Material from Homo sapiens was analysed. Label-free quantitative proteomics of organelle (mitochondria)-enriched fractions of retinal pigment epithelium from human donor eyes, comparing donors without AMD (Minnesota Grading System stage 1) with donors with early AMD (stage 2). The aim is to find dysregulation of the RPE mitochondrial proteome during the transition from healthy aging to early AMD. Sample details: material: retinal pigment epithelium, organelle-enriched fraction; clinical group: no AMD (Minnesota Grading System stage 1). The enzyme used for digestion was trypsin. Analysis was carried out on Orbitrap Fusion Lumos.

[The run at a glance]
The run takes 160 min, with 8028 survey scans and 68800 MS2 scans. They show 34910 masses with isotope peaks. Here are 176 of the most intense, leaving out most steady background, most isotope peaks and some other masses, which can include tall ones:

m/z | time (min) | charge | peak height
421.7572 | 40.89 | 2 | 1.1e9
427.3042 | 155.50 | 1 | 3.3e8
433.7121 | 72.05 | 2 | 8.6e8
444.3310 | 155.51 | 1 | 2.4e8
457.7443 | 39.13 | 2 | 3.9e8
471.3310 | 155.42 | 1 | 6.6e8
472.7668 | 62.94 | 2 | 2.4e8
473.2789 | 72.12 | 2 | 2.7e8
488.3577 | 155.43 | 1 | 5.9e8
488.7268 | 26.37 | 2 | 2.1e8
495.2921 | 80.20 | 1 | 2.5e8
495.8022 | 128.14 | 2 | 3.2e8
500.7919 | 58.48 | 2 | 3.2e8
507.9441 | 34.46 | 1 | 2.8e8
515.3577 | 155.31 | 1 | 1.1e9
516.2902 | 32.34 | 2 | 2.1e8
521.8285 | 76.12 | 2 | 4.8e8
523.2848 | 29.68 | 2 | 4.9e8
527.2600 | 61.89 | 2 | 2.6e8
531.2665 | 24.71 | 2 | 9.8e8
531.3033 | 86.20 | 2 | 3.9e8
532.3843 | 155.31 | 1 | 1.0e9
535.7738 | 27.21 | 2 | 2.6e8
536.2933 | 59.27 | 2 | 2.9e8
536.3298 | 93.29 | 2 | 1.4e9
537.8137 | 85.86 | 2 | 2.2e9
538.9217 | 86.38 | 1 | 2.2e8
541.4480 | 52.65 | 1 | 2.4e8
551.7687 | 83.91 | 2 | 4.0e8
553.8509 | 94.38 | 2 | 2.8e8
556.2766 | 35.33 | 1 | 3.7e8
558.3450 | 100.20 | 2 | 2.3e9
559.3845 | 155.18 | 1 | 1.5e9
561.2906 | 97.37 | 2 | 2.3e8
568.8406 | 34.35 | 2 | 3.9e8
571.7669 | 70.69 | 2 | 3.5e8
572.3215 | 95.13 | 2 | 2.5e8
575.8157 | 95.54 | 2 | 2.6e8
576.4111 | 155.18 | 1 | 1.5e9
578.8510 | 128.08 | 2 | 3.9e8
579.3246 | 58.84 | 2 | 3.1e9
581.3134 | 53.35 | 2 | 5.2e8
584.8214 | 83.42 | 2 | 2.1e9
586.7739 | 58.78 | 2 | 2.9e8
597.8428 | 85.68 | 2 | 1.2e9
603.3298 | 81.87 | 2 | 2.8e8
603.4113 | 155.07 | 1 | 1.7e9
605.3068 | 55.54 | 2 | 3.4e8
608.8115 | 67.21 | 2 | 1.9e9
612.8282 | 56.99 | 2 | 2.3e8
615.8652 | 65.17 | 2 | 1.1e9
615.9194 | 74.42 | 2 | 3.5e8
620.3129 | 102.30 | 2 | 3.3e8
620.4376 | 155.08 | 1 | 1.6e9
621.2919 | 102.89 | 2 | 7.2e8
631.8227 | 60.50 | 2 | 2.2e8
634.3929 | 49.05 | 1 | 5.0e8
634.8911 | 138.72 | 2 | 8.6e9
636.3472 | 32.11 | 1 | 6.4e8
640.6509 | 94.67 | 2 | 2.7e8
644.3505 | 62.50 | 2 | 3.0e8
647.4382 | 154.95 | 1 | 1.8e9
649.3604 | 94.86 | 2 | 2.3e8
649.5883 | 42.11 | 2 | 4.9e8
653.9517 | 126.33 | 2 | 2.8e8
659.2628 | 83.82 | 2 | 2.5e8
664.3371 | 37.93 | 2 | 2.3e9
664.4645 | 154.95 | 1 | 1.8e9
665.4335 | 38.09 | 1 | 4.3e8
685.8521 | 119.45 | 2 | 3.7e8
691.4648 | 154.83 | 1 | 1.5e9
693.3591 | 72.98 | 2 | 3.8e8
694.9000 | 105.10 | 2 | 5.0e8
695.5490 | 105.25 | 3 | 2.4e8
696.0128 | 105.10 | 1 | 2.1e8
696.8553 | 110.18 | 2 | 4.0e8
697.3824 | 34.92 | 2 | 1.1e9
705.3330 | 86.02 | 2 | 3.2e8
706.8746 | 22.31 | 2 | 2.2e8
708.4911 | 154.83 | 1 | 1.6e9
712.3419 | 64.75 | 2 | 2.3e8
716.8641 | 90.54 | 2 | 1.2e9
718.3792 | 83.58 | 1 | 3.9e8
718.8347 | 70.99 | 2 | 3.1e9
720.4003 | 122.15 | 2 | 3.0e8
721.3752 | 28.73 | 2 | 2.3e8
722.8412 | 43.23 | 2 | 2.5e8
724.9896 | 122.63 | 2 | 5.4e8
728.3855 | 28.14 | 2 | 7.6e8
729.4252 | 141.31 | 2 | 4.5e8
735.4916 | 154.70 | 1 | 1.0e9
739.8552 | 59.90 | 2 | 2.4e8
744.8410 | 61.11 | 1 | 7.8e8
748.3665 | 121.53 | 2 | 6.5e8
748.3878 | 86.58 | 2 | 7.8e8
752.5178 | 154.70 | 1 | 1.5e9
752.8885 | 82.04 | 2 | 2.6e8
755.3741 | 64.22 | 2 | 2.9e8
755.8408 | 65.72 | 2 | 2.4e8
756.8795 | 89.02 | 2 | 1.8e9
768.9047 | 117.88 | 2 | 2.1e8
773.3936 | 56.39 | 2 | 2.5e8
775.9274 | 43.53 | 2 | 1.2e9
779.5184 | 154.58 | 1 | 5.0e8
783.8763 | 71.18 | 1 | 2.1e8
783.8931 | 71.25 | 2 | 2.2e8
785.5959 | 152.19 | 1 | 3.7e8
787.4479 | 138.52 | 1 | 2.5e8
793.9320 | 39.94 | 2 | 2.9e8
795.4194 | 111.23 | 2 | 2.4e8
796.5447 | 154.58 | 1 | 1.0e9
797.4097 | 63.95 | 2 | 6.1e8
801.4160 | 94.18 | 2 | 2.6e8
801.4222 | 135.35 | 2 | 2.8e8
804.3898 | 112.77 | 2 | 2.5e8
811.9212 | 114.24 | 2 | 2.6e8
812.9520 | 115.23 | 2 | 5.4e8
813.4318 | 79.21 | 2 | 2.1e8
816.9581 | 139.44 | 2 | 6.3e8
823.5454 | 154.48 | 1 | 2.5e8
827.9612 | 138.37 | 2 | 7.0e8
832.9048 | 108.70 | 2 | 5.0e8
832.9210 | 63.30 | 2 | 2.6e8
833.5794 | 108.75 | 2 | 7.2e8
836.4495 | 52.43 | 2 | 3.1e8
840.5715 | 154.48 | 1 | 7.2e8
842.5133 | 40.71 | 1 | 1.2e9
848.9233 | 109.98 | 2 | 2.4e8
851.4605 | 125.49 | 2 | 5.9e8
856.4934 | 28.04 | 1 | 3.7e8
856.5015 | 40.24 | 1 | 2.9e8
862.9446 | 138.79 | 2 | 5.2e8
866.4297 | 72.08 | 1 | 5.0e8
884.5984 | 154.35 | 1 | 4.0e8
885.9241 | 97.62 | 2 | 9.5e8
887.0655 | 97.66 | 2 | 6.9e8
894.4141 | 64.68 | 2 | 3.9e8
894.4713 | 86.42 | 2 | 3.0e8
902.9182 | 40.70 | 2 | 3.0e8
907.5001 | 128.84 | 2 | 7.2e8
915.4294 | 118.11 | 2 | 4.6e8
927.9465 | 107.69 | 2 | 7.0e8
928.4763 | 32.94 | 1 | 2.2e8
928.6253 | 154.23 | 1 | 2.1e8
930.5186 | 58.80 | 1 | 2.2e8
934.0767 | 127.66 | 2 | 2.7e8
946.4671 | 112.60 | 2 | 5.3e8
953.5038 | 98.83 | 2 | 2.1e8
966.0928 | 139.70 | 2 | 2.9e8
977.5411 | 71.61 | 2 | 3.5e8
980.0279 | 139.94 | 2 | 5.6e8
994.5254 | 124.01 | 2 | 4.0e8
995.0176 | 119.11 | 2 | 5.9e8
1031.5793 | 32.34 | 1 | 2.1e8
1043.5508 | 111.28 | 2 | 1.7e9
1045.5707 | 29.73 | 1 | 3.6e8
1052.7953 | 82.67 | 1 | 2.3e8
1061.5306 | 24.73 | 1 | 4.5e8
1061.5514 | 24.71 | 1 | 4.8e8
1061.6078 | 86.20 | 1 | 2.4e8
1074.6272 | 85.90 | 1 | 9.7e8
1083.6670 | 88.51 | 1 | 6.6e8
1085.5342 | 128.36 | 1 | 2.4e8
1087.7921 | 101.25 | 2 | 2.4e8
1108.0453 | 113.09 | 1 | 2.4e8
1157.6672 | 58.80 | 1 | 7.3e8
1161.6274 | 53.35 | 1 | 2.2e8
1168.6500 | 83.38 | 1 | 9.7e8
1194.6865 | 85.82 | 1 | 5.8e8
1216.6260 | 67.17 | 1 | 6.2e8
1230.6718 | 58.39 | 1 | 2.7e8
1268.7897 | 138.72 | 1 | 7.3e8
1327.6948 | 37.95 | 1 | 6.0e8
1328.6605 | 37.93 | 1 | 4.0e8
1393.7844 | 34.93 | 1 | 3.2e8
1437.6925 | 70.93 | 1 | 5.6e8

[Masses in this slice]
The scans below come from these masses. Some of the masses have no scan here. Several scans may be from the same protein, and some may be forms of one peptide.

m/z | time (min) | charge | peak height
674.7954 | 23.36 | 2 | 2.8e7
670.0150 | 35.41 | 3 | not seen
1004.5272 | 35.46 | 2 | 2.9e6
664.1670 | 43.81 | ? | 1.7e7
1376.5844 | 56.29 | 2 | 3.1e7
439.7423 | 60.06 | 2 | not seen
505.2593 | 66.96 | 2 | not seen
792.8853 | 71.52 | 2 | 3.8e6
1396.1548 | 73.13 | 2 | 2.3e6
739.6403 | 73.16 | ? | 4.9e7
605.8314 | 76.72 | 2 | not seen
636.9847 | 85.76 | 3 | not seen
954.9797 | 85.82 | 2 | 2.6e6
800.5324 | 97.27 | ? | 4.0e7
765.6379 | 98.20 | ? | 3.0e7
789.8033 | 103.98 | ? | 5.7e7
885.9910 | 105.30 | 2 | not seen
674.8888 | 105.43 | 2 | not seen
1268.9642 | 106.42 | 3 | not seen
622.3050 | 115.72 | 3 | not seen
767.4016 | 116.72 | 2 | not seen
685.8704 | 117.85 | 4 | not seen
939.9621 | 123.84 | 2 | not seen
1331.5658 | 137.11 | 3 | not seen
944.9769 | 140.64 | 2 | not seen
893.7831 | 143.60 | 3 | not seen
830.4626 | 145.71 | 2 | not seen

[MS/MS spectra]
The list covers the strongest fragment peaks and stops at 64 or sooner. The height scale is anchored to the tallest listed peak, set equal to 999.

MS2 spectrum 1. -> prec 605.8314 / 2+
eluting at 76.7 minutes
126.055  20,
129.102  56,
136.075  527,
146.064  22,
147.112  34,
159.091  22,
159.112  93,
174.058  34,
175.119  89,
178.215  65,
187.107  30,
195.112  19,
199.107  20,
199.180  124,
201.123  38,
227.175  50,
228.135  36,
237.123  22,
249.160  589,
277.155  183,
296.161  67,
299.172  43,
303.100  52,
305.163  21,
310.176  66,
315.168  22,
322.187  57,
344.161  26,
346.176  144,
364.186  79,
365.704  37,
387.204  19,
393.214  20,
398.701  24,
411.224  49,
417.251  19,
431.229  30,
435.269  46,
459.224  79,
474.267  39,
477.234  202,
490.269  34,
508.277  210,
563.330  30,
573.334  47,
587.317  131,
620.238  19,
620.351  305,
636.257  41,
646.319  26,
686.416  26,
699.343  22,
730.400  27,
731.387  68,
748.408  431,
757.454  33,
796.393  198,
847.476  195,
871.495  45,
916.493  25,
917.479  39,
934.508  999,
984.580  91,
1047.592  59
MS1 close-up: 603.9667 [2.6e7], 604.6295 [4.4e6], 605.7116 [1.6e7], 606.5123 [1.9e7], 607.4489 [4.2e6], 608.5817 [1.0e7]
Top candidate: YLSVQGQLFR
Confidence: almost certain
Protein: Mitochondrial carrier homolog 1 (MTCH1, Q9NZJ7)
Peaks accounted for: 175.119: y1; 322.187: y2; 435.269: y3; 563.330: y4; 620.351: y5; 748.408: y6; 847.476: y7; 934.508: y8; 1047.592: y9; 277.155: b2; 364.186: b3; 305.163: y2-NH3; 731.387: y6-NH3; 916.493: y8-H2O; 917.479: y8-NH3; 346.176: b3-H2O; 249.160: a2; 159.112: int. SV-CO; 187.107: int. SV; 201.123: int. LS; 228.135: int. VQ; 299.172: int. GQL; 315.168: int. SVQ; 136.075: immonium Y

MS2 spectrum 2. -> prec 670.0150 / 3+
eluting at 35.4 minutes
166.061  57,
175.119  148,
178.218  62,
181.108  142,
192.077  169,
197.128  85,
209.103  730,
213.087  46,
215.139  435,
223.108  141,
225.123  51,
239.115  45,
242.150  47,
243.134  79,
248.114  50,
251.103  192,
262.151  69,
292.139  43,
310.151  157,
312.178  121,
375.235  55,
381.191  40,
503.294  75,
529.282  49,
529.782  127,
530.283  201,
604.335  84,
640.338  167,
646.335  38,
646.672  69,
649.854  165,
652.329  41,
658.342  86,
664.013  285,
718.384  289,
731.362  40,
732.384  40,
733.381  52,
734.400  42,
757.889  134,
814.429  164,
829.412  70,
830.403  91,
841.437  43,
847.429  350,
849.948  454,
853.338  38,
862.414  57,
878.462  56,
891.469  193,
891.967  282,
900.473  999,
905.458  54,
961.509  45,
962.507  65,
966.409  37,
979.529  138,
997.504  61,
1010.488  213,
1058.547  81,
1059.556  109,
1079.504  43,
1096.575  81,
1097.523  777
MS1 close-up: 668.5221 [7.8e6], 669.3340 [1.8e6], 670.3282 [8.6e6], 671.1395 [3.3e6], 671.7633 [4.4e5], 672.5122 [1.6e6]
Top candidate: AHTALSEYRPILSQEHR
Confidence: almost certain
Protein: G-protein coupled receptor 157 (GPR157, Q5UAW9)
Peaks accounted for: 175.119: y1; 312.178: y2; 979.529: y8; 649.854: y10²⁺; 757.889: y12²⁺; 814.429: y13²⁺; 849.948: y14²⁺; 900.473: y15²⁺; 646.335: y16³⁺; 209.103: b2; 310.151: b3; 381.191: b4; 962.507: y8-NH3; 841.437: y14-NH3²⁺; 891.469: y15-H2O²⁺; 891.967: y15-NH3²⁺; 292.139: b3-H2O; 181.108: a2; 664.013: prec-H2O³⁺; 239.115: int. HT; 646.672: y16³⁺ M+1
Likely interfering peptide: EISYENTQISR, 2+, precursor 670.33. Ions: 243.134: b2; 262.151: y2; 375.235: y3; 503.294: y4; 718.384: y6; 847.429: y7; 1010.488: y8; 1097.523: y9

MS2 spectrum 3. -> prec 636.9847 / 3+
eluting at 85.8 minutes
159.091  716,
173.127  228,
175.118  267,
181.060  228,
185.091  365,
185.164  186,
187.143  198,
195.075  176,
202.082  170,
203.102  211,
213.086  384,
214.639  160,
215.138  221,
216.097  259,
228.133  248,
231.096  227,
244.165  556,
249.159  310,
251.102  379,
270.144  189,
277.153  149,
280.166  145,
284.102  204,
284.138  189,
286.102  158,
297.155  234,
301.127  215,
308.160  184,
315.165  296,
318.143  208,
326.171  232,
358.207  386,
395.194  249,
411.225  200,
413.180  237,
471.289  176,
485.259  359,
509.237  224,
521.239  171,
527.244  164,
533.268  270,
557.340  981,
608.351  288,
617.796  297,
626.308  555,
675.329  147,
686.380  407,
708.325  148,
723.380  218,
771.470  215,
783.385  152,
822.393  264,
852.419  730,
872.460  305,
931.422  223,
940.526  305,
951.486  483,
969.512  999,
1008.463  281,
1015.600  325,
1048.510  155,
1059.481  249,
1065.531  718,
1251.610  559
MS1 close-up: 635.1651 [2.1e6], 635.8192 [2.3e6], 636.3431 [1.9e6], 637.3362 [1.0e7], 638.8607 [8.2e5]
Top candidate: ETLNSIWNVEDHINPK
Confidence: almost certain
Protein: Protein O-mannosyl-transferase 2 (POMT2, Q9UKY4)
Peaks accounted for: 244.165: y2; 358.207: y3; 471.289: y4; 608.351: y5; 723.380: y6; 852.419: y7; 951.486: y8; 1065.531: y9; 533.268: y9²⁺; 1251.610: y10; 626.308: y10²⁺; 783.385: y13²⁺; 231.096: b2; 1048.510: y9-NH3; 617.796: y10-NH3²⁺; 213.086: b2-H2O; 326.171: b3-H2O; 527.244: b5-H2O; 203.102: a2; 297.155: int. LNS-H2O; 315.165: int. LNS; 159.091: immonium W

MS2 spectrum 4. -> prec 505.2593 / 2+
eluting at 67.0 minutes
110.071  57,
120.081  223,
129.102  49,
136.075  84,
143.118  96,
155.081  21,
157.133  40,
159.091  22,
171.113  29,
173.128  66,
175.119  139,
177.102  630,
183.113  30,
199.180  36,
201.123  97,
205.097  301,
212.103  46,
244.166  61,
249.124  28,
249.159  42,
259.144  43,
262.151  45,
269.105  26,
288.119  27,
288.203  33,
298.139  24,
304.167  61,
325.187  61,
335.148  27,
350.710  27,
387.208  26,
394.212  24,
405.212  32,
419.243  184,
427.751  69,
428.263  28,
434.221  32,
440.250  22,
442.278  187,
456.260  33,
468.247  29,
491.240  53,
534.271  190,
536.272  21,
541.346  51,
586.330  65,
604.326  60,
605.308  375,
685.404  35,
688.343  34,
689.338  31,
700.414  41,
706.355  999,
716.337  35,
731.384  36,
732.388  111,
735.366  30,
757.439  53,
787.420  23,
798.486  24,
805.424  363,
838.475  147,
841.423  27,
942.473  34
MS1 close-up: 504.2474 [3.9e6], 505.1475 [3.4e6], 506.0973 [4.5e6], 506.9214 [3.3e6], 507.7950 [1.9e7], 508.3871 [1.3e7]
Top candidate: GFVTADMIR
Confidence: almost certain
Protein: NADH-cytochrome b5 reductase 1 (CYB5R1, Q9UHQ9)
Peaks accounted for: 175.119: y1; 288.203: y2; 419.243: y3; 534.271: y4; 605.308: y5; 706.355: y6; 805.424: y7; 205.097: b2; 304.167: b3; 405.212: b4; 688.343: y6-H2O; 787.420: y7-H2O; 394.212: y7-H2O²⁺; 177.102: a2; 173.128: int. VT-CO; 183.113: int. VT-H2O; 201.123: int. VT; 288.119: int. TAD; 120.081: immonium F

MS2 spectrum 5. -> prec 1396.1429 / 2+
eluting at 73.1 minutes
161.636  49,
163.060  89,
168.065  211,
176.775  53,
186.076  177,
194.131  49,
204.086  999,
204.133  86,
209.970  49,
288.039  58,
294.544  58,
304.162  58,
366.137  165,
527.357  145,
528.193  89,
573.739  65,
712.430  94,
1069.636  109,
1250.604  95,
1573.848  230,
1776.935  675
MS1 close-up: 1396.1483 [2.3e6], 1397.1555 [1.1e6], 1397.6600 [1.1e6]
Top candidate: GVFITN(+1216.42)ETGQPLIGK isolated at M+1
Confidence: highly likely
Protein: Lysosomal alpha-glucosidase (GAA, P10253)
Peaks accounted for: 204.133: y2; 527.357: y5; 712.430: y7; 304.162: b3; 168.065: HexNAc-2H2O oxonium; 186.076: HexNAc-H2O oxonium; 204.086: HexNAc oxonium; 366.137: HexHexNAc oxonium; 528.193: Hex2HexNAc oxonium; 1573.848: Y0; 1776.935: Y1

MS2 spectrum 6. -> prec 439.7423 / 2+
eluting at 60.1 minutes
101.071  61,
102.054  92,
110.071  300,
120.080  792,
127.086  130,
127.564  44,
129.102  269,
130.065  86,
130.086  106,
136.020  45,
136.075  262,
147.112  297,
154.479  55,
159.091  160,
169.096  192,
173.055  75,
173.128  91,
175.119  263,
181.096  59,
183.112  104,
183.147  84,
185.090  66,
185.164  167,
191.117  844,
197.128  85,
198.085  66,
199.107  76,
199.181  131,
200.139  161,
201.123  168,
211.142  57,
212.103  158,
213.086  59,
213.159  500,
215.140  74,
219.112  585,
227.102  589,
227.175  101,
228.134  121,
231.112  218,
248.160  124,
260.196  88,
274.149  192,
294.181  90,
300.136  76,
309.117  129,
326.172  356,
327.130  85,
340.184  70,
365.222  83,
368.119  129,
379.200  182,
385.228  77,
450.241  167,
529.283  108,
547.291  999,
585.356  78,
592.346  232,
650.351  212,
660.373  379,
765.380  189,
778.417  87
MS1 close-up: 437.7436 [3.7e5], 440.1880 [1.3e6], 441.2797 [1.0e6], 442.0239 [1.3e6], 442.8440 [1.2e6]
Top candidate: AFLPAMTK
Confidence: almost certain
Protein: Estradiol 17-beta-dehydrogenase 11 (HSD17B11, Q8NBQ5)
Peaks accounted for: 147.112: y1; 248.160: y2; 379.200: y3; 450.241: y4; 547.291: y5; 274.149: y5²⁺; 660.373: y6; 219.112: b2; 129.102: y1-H2O; 130.086: y1-NH3; 529.283: y5-H2O; 191.117: a2; 169.096: int. PA; 183.147: int. LP-CO; 211.142: int. LP; 300.136: int. PAM; 120.080: immonium F

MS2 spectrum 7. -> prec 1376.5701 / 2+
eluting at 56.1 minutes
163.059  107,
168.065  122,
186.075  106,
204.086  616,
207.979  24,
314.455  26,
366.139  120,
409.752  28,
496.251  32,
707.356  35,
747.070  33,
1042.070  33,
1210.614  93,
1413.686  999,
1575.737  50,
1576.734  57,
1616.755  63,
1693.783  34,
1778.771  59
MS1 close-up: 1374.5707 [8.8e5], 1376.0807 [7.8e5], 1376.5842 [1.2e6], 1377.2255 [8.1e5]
Top candidate: no peptide assigned

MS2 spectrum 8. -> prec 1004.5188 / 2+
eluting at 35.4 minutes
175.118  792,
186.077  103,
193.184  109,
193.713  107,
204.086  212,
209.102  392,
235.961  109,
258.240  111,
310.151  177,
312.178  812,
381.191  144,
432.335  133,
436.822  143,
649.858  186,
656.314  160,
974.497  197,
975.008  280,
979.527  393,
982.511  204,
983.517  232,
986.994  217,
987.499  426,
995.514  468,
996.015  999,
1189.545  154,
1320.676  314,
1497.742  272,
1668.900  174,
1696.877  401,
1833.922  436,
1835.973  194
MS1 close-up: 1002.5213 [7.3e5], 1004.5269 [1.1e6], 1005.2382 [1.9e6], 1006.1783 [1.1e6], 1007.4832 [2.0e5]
The same neutral mass as scan 2, in a different charge state and at about the same time. Shared peaks include that scan's b2, b3, b4, y1, y2, y8 and y10²⁺.
Top candidate: AHTALSEYRPILSQEHR
Confidence: almost certain
Protein: G-protein coupled receptor 157 (GPR157, Q5UAW9)
Peaks accounted for: 175.118: y1; 312.178: y2; 656.314: y5; 979.527: y8; 649.858: y10²⁺; 209.102: b2; 310.151: b3; 381.191: b4; 1696.877: b15; 1833.922: b16; 1497.742: y12-NH3; 995.514: prec-H2O²⁺; 996.015: prec-NH3²⁺

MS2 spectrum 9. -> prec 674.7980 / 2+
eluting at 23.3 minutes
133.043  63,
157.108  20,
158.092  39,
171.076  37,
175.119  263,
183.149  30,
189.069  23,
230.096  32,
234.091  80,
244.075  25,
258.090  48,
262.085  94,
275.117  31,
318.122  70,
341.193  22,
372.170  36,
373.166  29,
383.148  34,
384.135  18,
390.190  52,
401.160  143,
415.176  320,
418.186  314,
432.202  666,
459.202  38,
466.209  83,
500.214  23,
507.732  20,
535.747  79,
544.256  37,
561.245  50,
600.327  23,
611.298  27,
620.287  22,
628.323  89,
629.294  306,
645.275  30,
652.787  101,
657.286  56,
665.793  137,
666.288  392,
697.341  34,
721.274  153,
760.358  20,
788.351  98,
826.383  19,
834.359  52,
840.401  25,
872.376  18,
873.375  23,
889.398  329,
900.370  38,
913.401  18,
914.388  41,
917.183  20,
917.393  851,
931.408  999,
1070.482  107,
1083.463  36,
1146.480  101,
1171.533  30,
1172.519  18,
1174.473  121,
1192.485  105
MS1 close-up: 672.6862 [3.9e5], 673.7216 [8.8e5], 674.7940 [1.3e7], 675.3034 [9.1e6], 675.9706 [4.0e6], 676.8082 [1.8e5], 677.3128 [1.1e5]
Top candidate: C(+57.02)TRPIC(+57.02)EPC(+57.02)R
Confidence: almost certain
Peaks accounted for: 175.119: y1; 432.202: y3; 561.245: y4; 721.274: y5; 834.359: y6; 931.408: y7; 466.209: y7²⁺; 544.256: y8²⁺; 262.085: b2; 418.186: b3; 628.323: b5; 788.351: b6; 917.393: b7; 459.202: b7²⁺; 507.732: b8²⁺; 1174.473: b9; 157.108: y1-H2O; 158.092: y1-NH3; 318.122: y2-NH3; 415.176: y3-NH3; 913.401: y7-H2O; 914.388: y7-NH3; 1070.482: y8-NH3; 535.747: y8-NH3²⁺; 1171.533: y9-NH3; 244.075: b2-H2O; 401.160: b3-NH3; 611.298: b5-NH3; 900.370: b7-NH3; 133.043: a1; 234.091: a2; 390.190: a3; 600.327: a5; 760.358: a6; 889.398: a7; 1146.480: a9; 665.793: prec-H2O²⁺; 666.288: prec-NH3²⁺; 230.096: int. PC(+57.02)-CO; 258.090: int. PC(+57.02); 500.214: int. PIC(+57.02)E

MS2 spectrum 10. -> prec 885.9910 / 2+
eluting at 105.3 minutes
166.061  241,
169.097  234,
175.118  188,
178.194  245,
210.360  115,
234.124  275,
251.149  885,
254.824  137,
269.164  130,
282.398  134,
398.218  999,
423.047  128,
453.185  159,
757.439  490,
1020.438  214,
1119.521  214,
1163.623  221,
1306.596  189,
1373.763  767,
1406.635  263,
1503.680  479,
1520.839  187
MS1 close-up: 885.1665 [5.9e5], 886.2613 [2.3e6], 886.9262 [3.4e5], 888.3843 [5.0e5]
Top candidate: IHFPLATYAPVISAE(+14.02)K
Confidence: less likely
Protein: Tubulin alpha-1B chain (TUBA1B, P68363) (or a close relative), if the peptide is right
Peaks accounted for: 757.439: y7; 1163.623: y11; 1373.763: y13; 1520.839: y14; 251.149: b2; 398.218: b3; 169.097: int. AP

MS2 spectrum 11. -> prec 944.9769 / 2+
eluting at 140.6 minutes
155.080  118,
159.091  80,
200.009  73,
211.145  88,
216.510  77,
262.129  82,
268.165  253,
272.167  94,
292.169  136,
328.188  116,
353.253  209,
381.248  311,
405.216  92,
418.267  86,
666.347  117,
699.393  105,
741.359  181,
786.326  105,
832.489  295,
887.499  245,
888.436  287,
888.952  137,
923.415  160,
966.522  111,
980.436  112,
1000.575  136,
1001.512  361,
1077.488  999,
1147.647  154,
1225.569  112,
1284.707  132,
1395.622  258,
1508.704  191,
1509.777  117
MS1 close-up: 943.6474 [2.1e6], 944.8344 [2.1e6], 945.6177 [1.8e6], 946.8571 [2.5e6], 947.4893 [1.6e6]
Top candidate: LPGLLGNFPGPFEEE(+14.02)MK
Confidence: less likely
Alternatives: LPGLLGNFPGPFEE(+14.02)EMK (less likely); LPGLLGNFPGPFE(+14.02)EEMK (less likely); LPGLLGNFPGPFEEEMK(+14.02) (less likely)
These differ only in where the modification sits.
Protein: Acid ceramidase (ASAH1, Q13510), if the peptide is right
Peaks accounted for (top candidate): 923.415: y7; 980.436: y8; 1077.488: y9; 1395.622: y12; 1508.704: y13; 888.436: y16²⁺; 211.145: b2; 268.165: b3; 381.248: b4; 353.253: a4; 155.080: int. PG

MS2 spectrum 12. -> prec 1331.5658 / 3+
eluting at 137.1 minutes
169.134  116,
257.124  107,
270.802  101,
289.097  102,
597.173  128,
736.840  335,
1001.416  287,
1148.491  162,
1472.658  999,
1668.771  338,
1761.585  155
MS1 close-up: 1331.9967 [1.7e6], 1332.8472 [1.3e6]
Top candidate: NAAESSNGC(+57.02)SNNMNAC(+57.02)QQIC(+57.02)LPVPGGLFSC(+57.02)AC(+57.02)ATGFK
Confidence: about even
Protein: Low-density lipoprotein receptor-related protein 2 (LRP2, P98164), if the peptide is right
Peaks accounted for: 1001.416: y9; 1148.491: y10; 1472.658: y14; 736.840: y14²⁺; 1668.771: y16; 257.124: b3; 289.097: int. C(+57.02)Q

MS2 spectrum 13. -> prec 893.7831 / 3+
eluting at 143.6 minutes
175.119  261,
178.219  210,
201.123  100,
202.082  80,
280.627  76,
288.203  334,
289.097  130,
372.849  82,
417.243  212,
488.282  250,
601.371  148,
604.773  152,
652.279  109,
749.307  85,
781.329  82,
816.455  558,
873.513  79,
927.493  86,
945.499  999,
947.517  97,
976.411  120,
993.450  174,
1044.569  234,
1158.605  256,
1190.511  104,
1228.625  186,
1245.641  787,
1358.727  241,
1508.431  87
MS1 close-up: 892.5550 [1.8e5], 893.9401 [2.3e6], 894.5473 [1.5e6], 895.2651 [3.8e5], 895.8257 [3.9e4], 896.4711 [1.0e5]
Top candidate: YSC(+57.02)QLNQVQSLISNVESQLAEIR
Confidence: almost certain
Peaks accounted for: 175.119: y1; 288.203: y2; 417.243: y3; 488.282: y4; 601.371: y5; 816.455: y7; 945.499: y8; 1044.569: y9; 1158.605: y10; 1245.641: y11; 1358.727: y12; 652.279: b5; 993.450: b8; 927.493: y8-H2O; 1228.625: y11-NH3; 976.411: b8-NH3; 201.123: int. SL; 202.082: int. SN; 289.097: int. C(+57.02)Q

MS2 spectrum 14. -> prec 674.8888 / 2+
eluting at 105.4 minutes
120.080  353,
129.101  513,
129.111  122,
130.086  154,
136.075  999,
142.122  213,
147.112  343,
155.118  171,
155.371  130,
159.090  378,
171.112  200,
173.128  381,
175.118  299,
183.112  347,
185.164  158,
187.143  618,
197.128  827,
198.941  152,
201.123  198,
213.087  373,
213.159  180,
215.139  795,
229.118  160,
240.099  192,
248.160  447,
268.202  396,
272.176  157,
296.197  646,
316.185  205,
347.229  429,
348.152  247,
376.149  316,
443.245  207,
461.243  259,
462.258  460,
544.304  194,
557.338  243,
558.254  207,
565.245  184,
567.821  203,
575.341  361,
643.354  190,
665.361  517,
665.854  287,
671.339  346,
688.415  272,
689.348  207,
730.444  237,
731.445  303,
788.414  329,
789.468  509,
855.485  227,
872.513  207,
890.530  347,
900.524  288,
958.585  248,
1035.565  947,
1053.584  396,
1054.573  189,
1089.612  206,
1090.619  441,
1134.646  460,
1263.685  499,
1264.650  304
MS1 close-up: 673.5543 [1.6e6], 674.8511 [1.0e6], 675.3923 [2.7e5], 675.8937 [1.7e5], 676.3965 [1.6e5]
Top candidate: no confident match

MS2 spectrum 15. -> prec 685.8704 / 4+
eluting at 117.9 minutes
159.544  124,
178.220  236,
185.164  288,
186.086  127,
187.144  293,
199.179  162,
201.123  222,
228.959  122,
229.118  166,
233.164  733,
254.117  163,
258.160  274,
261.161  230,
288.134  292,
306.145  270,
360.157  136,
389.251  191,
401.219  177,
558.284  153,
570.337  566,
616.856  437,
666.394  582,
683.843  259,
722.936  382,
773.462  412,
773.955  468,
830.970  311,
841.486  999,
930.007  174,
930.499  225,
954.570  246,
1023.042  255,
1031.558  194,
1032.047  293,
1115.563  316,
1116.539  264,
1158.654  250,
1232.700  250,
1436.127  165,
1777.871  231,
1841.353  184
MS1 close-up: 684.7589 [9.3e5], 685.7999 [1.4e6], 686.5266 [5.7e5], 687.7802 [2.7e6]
Top candidate: FIGFTLGQDTDTLVGLPRPIHESVK
Confidence: highly likely
Protein: Striatin-interacting protein 2 (STRIP2, Q9ULQ0)
Peaks accounted for: 1232.700: y11; 616.856: y11²⁺; 666.394: y12²⁺; 722.936: y13²⁺; 773.462: y14²⁺; 830.970: y15²⁺; 1031.558: y19²⁺; 261.161: b2; 1158.654: y10-NH3; 930.007: y17-H2O²⁺; 930.499: y17-NH3²⁺; 1023.042: y19-NH3²⁺; 233.164: a2; 288.134: int. GFT-H2O; 306.145: int. GFT

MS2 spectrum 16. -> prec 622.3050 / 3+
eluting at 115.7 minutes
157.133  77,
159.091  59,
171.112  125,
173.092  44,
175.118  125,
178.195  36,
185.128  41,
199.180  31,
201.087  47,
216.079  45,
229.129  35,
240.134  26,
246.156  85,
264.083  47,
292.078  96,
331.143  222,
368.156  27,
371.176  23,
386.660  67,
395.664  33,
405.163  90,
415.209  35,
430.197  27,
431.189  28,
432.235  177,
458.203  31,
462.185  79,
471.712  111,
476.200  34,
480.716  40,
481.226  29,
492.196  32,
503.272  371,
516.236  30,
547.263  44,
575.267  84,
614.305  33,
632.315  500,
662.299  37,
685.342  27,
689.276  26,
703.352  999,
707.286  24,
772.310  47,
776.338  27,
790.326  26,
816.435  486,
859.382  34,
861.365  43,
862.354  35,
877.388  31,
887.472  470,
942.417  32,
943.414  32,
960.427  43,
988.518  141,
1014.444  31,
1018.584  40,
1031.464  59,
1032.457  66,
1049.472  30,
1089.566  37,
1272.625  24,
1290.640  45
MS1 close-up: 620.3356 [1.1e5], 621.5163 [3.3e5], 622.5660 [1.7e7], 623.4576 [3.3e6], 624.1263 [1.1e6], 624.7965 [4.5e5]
Top candidate: AVC(+57.02)MLSNTTAIAEAWAR
Confidence: almost certain
Protein: Tubulin alpha-1B chain (TUBA1B, P68363) (or a close relative)
Peaks accounted for: 175.118: y1; 246.156: y2; 432.235: y3; 503.272: y4; 632.315: y5; 703.352: y6; 816.435: y7; 887.472: y8; 988.518: y9; 1089.566: y10; 1290.640: y12; 171.112: b2; 331.143: b3; 462.185: b4; 575.267: b5; 662.299: b6; 776.338: b7; 877.388: b8; 1049.472: b10; 229.129: y2-NH3; 415.209: y3-NH3; 614.305: y5-H2O; 685.342: y6-H2O; 1272.625: y12-H2O; 859.382: b8-H2O; 960.427: b9-H2O; 1031.464: b10-H2O; 1032.457: b10-NH3; 157.133: int. AI-CO; 173.092: int. TA; 185.128: int. AI; 201.087: int. AE; 264.083: int. C(+57.02)M-CO; 292.078: int. C(+57.02)M; 405.163: int. C(+57.02)ML; 458.203: int. AEAW; 492.196: int. C(+57.02)MLS; 159.091: immonium W

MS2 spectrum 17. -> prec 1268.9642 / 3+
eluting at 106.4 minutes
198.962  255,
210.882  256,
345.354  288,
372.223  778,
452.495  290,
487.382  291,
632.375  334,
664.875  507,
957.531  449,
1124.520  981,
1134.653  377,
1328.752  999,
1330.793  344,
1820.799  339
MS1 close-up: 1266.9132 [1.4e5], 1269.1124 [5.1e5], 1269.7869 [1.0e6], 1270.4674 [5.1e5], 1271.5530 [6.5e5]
Top candidate: SHSLDDLQVEPGAEQDVPTEVTEPPPQIVPEVPQK
Confidence: about even
Protein: SAM and SH3 domain-containing protein 1 (SASH1, O94885), if the peptide is right
Peaks accounted for: 372.223: y3; 1134.653: y10; 1328.752: y12; 664.875: y12²⁺; 1124.520: b10; 1820.799: b17; 632.375: int. PPPQIV

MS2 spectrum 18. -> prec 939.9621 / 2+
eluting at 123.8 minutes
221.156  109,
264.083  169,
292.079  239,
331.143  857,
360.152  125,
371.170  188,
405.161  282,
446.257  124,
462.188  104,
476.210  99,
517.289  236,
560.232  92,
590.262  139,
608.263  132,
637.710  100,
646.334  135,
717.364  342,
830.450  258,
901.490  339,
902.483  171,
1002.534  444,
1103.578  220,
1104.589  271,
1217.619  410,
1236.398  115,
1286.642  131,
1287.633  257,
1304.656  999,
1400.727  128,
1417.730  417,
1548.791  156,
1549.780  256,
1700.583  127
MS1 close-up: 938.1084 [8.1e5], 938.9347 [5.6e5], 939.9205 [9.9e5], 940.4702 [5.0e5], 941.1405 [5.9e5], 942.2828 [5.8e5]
Against scan 16, this peptide measures about 14.02 Da heavier. Recurring here: that scan's b3 and b4. Moved by the same mass: scan 16's y3 to 446.257, y4 to 517.289, y5 to 646.334, y6 to 717.364, y7 to 830.450.
Top candidate: AVC(+57.02)MLSNTTAIAEAWAR(+14.02)
Confidence: highly likely
Protein: Tubulin alpha-1B chain (TUBA1B, P68363) (or a close relative)
Peaks accounted for: 446.257: y3; 517.289: y4; 646.334: y5; 717.364: y6; 830.450: y7; 901.490: y8; 1002.534: y9; 1103.578: y10; 1217.619: y11; 1304.656: y12; 1417.730: y13; 1548.791: y14; 331.143: b3; 462.188: b4; 1286.642: y12-H2O; 1287.633: y12-NH3; 1400.727: y13-NH3; 264.083: int. C(+57.02)M-CO; 292.079: int. C(+57.02)M; 405.161: int. C(+57.02)ML; 1104.589: y10 M+1

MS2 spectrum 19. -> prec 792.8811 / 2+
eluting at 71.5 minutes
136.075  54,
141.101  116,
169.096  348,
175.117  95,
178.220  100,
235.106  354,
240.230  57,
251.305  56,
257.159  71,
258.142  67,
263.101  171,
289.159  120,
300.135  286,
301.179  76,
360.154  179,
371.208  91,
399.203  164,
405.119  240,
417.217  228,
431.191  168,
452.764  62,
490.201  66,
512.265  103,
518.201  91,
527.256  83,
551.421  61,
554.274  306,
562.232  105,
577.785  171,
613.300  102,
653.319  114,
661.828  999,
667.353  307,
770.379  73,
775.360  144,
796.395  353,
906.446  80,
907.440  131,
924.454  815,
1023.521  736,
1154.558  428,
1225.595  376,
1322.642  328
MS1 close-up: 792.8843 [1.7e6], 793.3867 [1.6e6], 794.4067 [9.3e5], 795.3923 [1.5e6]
Top candidate: DFPAMVQELHQGGR
Confidence: almost certain
Protein: Lysosomal alpha-glucosidase (GAA, P10253)
Peaks accounted for: 175.117: y1; 289.159: y3; 417.217: y4; 554.274: y5; 667.353: y6; 796.395: y7; 924.454: y8; 1023.521: y9; 512.265: y9²⁺; 1154.558: y10; 577.785: y10²⁺; 1225.595: y11; 613.300: y11²⁺; 1322.642: y12; 661.828: y12²⁺; 263.101: b2; 360.154: b3; 431.191: b4; 562.232: b5; 399.203: y4-H2O; 906.446: y8-H2O; 907.440: y8-NH3; 653.319: y12-NH3²⁺; 235.106: a2; 141.101: int. PA-CO; 169.096: int. PA; 300.135: int. PAM; 527.256: int. PAMVQ

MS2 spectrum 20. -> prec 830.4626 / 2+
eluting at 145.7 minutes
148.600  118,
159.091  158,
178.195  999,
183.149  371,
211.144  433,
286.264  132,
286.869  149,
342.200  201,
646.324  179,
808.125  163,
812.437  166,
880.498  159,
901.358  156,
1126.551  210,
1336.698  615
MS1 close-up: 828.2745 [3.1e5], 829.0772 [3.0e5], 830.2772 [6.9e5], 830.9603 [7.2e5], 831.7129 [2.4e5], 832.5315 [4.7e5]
Top candidate: IPIPLMDYILNVMK
Confidence: highly likely
Protein: E3 ubiquitin-protein ligase HUWE1 (HUWE1, Q7Z6Z7)
Peaks accounted for: 880.498: y7; 1126.551: y9; 1336.698: y11; 211.144: b2; 183.149: a2

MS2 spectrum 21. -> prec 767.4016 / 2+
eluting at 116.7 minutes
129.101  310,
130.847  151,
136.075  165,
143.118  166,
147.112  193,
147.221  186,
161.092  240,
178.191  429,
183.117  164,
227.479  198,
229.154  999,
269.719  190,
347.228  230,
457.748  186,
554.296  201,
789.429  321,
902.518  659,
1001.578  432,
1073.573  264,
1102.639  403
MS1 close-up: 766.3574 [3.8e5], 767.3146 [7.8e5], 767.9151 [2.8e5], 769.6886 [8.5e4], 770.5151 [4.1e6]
Top candidate: STDQTVLEELASIK
Confidence: highly likely
Protein: Ran-binding protein 9 (RANBP9, Q96S59)
Peaks accounted for: 147.112: y1; 347.228: y3; 789.429: y7; 902.518: y8; 1001.578: y9; 1102.639: y10; 129.101: y1-H2O; 161.092: a2

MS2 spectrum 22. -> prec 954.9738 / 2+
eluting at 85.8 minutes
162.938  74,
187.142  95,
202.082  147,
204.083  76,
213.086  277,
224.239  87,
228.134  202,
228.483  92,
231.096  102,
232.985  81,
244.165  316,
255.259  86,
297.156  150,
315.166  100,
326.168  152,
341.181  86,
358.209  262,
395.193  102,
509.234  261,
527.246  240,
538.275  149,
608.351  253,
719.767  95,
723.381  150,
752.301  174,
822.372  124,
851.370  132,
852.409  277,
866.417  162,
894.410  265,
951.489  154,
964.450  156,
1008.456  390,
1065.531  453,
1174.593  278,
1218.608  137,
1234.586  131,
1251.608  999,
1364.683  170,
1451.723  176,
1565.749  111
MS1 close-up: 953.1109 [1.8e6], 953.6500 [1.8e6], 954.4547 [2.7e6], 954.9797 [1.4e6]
Same neutral mass as scan 3, in a different charge state and at about the same time. Shared peaks include scan 3's y2, y3, y5, y6, y7, y8, y9 and y10.
Top candidate: ETLNSIWNVEDHINPK
Confidence: almost certain
Protein: Protein O-mannosyl-transferase 2 (POMT2, Q9UKY4)
Peaks accounted for: 244.165: y2; 358.209: y3; 608.351: y5; 723.381: y6; 852.409: y7; 951.489: y8; 1065.531: y9; 1251.608: y10; 1364.683: y11; 1451.723: y12; 1565.749: y13; 231.096: b2; 341.181: y3-NH3; 1234.586: y10-NH3; 213.086: b2-H2O; 326.168: b3-H2O; 527.246: b5-H2O; 202.082: int. NS; 228.134: int. LN; 297.156: int. LNS-H2O; 315.166: int. LNS

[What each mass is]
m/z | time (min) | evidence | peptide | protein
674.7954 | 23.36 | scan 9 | C(+57.02)TRPIC(+57.02)EPC(+57.02)R | -
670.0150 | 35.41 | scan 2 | AHTALSEYRPILSQEHR | GPR157
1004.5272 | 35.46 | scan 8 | AHTALSEYRPILSQEHR | GPR157
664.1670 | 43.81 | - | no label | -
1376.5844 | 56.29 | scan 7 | no label | -
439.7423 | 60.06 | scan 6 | AFLPAMTK | HSD17B11
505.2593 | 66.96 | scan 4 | GFVTADMIR | CYB5R1
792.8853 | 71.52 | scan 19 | DFPAMVQELHQGGR | GAA
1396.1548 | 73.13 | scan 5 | GVFITN(+1216.42)ETGQPLIGK isolated at M+1 | GAA
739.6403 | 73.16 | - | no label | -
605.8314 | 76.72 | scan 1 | YLSVQGQLFR | MTCH1
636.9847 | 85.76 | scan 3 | ETLNSIWNVEDHINPK | POMT2
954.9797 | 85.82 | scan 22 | ETLNSIWNVEDHINPK | POMT2
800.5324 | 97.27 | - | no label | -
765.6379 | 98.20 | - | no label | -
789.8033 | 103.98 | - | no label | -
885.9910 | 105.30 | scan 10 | IHFPLATYAPVISAE(+14.02)K (only a guess) | TUBA1B (or a close relative), if the peptide is right
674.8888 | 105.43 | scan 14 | no label | -
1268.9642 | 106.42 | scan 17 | SHSLDDLQVEPGAEQDVPTEVTEPPPQIVPEVPQK (uncertain) | SASH1, if the peptide is right
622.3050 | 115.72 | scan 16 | AVC(+57.02)MLSNTTAIAEAWAR | TUBA1B (or a close relative)
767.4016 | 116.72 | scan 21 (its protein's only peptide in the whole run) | STDQTVLEELASIK | RANBP9 (rests on one peptide)
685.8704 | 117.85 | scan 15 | FIGFTLGQDTDTLVGLPRPIHESVK | STRIP2
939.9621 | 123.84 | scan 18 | AVC(+57.02)MLSNTTAIAEAWAR(+14.02) | TUBA1B (or a close relative)
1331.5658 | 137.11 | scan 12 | NAAESSNGC(+57.02)SNNMNAC(+57.02)QQIC(+57.02)LPVPGGLFSC(+57.02)AC(+57.02)ATGFK (uncertain) | LRP2, if the peptide is right
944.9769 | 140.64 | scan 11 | LPGLLGNFPGPFEEE(+14.02)MK (only a guess) | ASAH1, if the peptide is right
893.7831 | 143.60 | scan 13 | YSC(+57.02)QLNQVQSLISNVESQLAEIR | -
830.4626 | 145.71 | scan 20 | IPIPLMDYILNVMK | HUWE1

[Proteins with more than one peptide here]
- Scans 5 and 19: 2 peptides of Lysosomal alpha-glucosidase (GAA, P10253). These scans cover residues 423-436 and 465-479 of its 952 residues.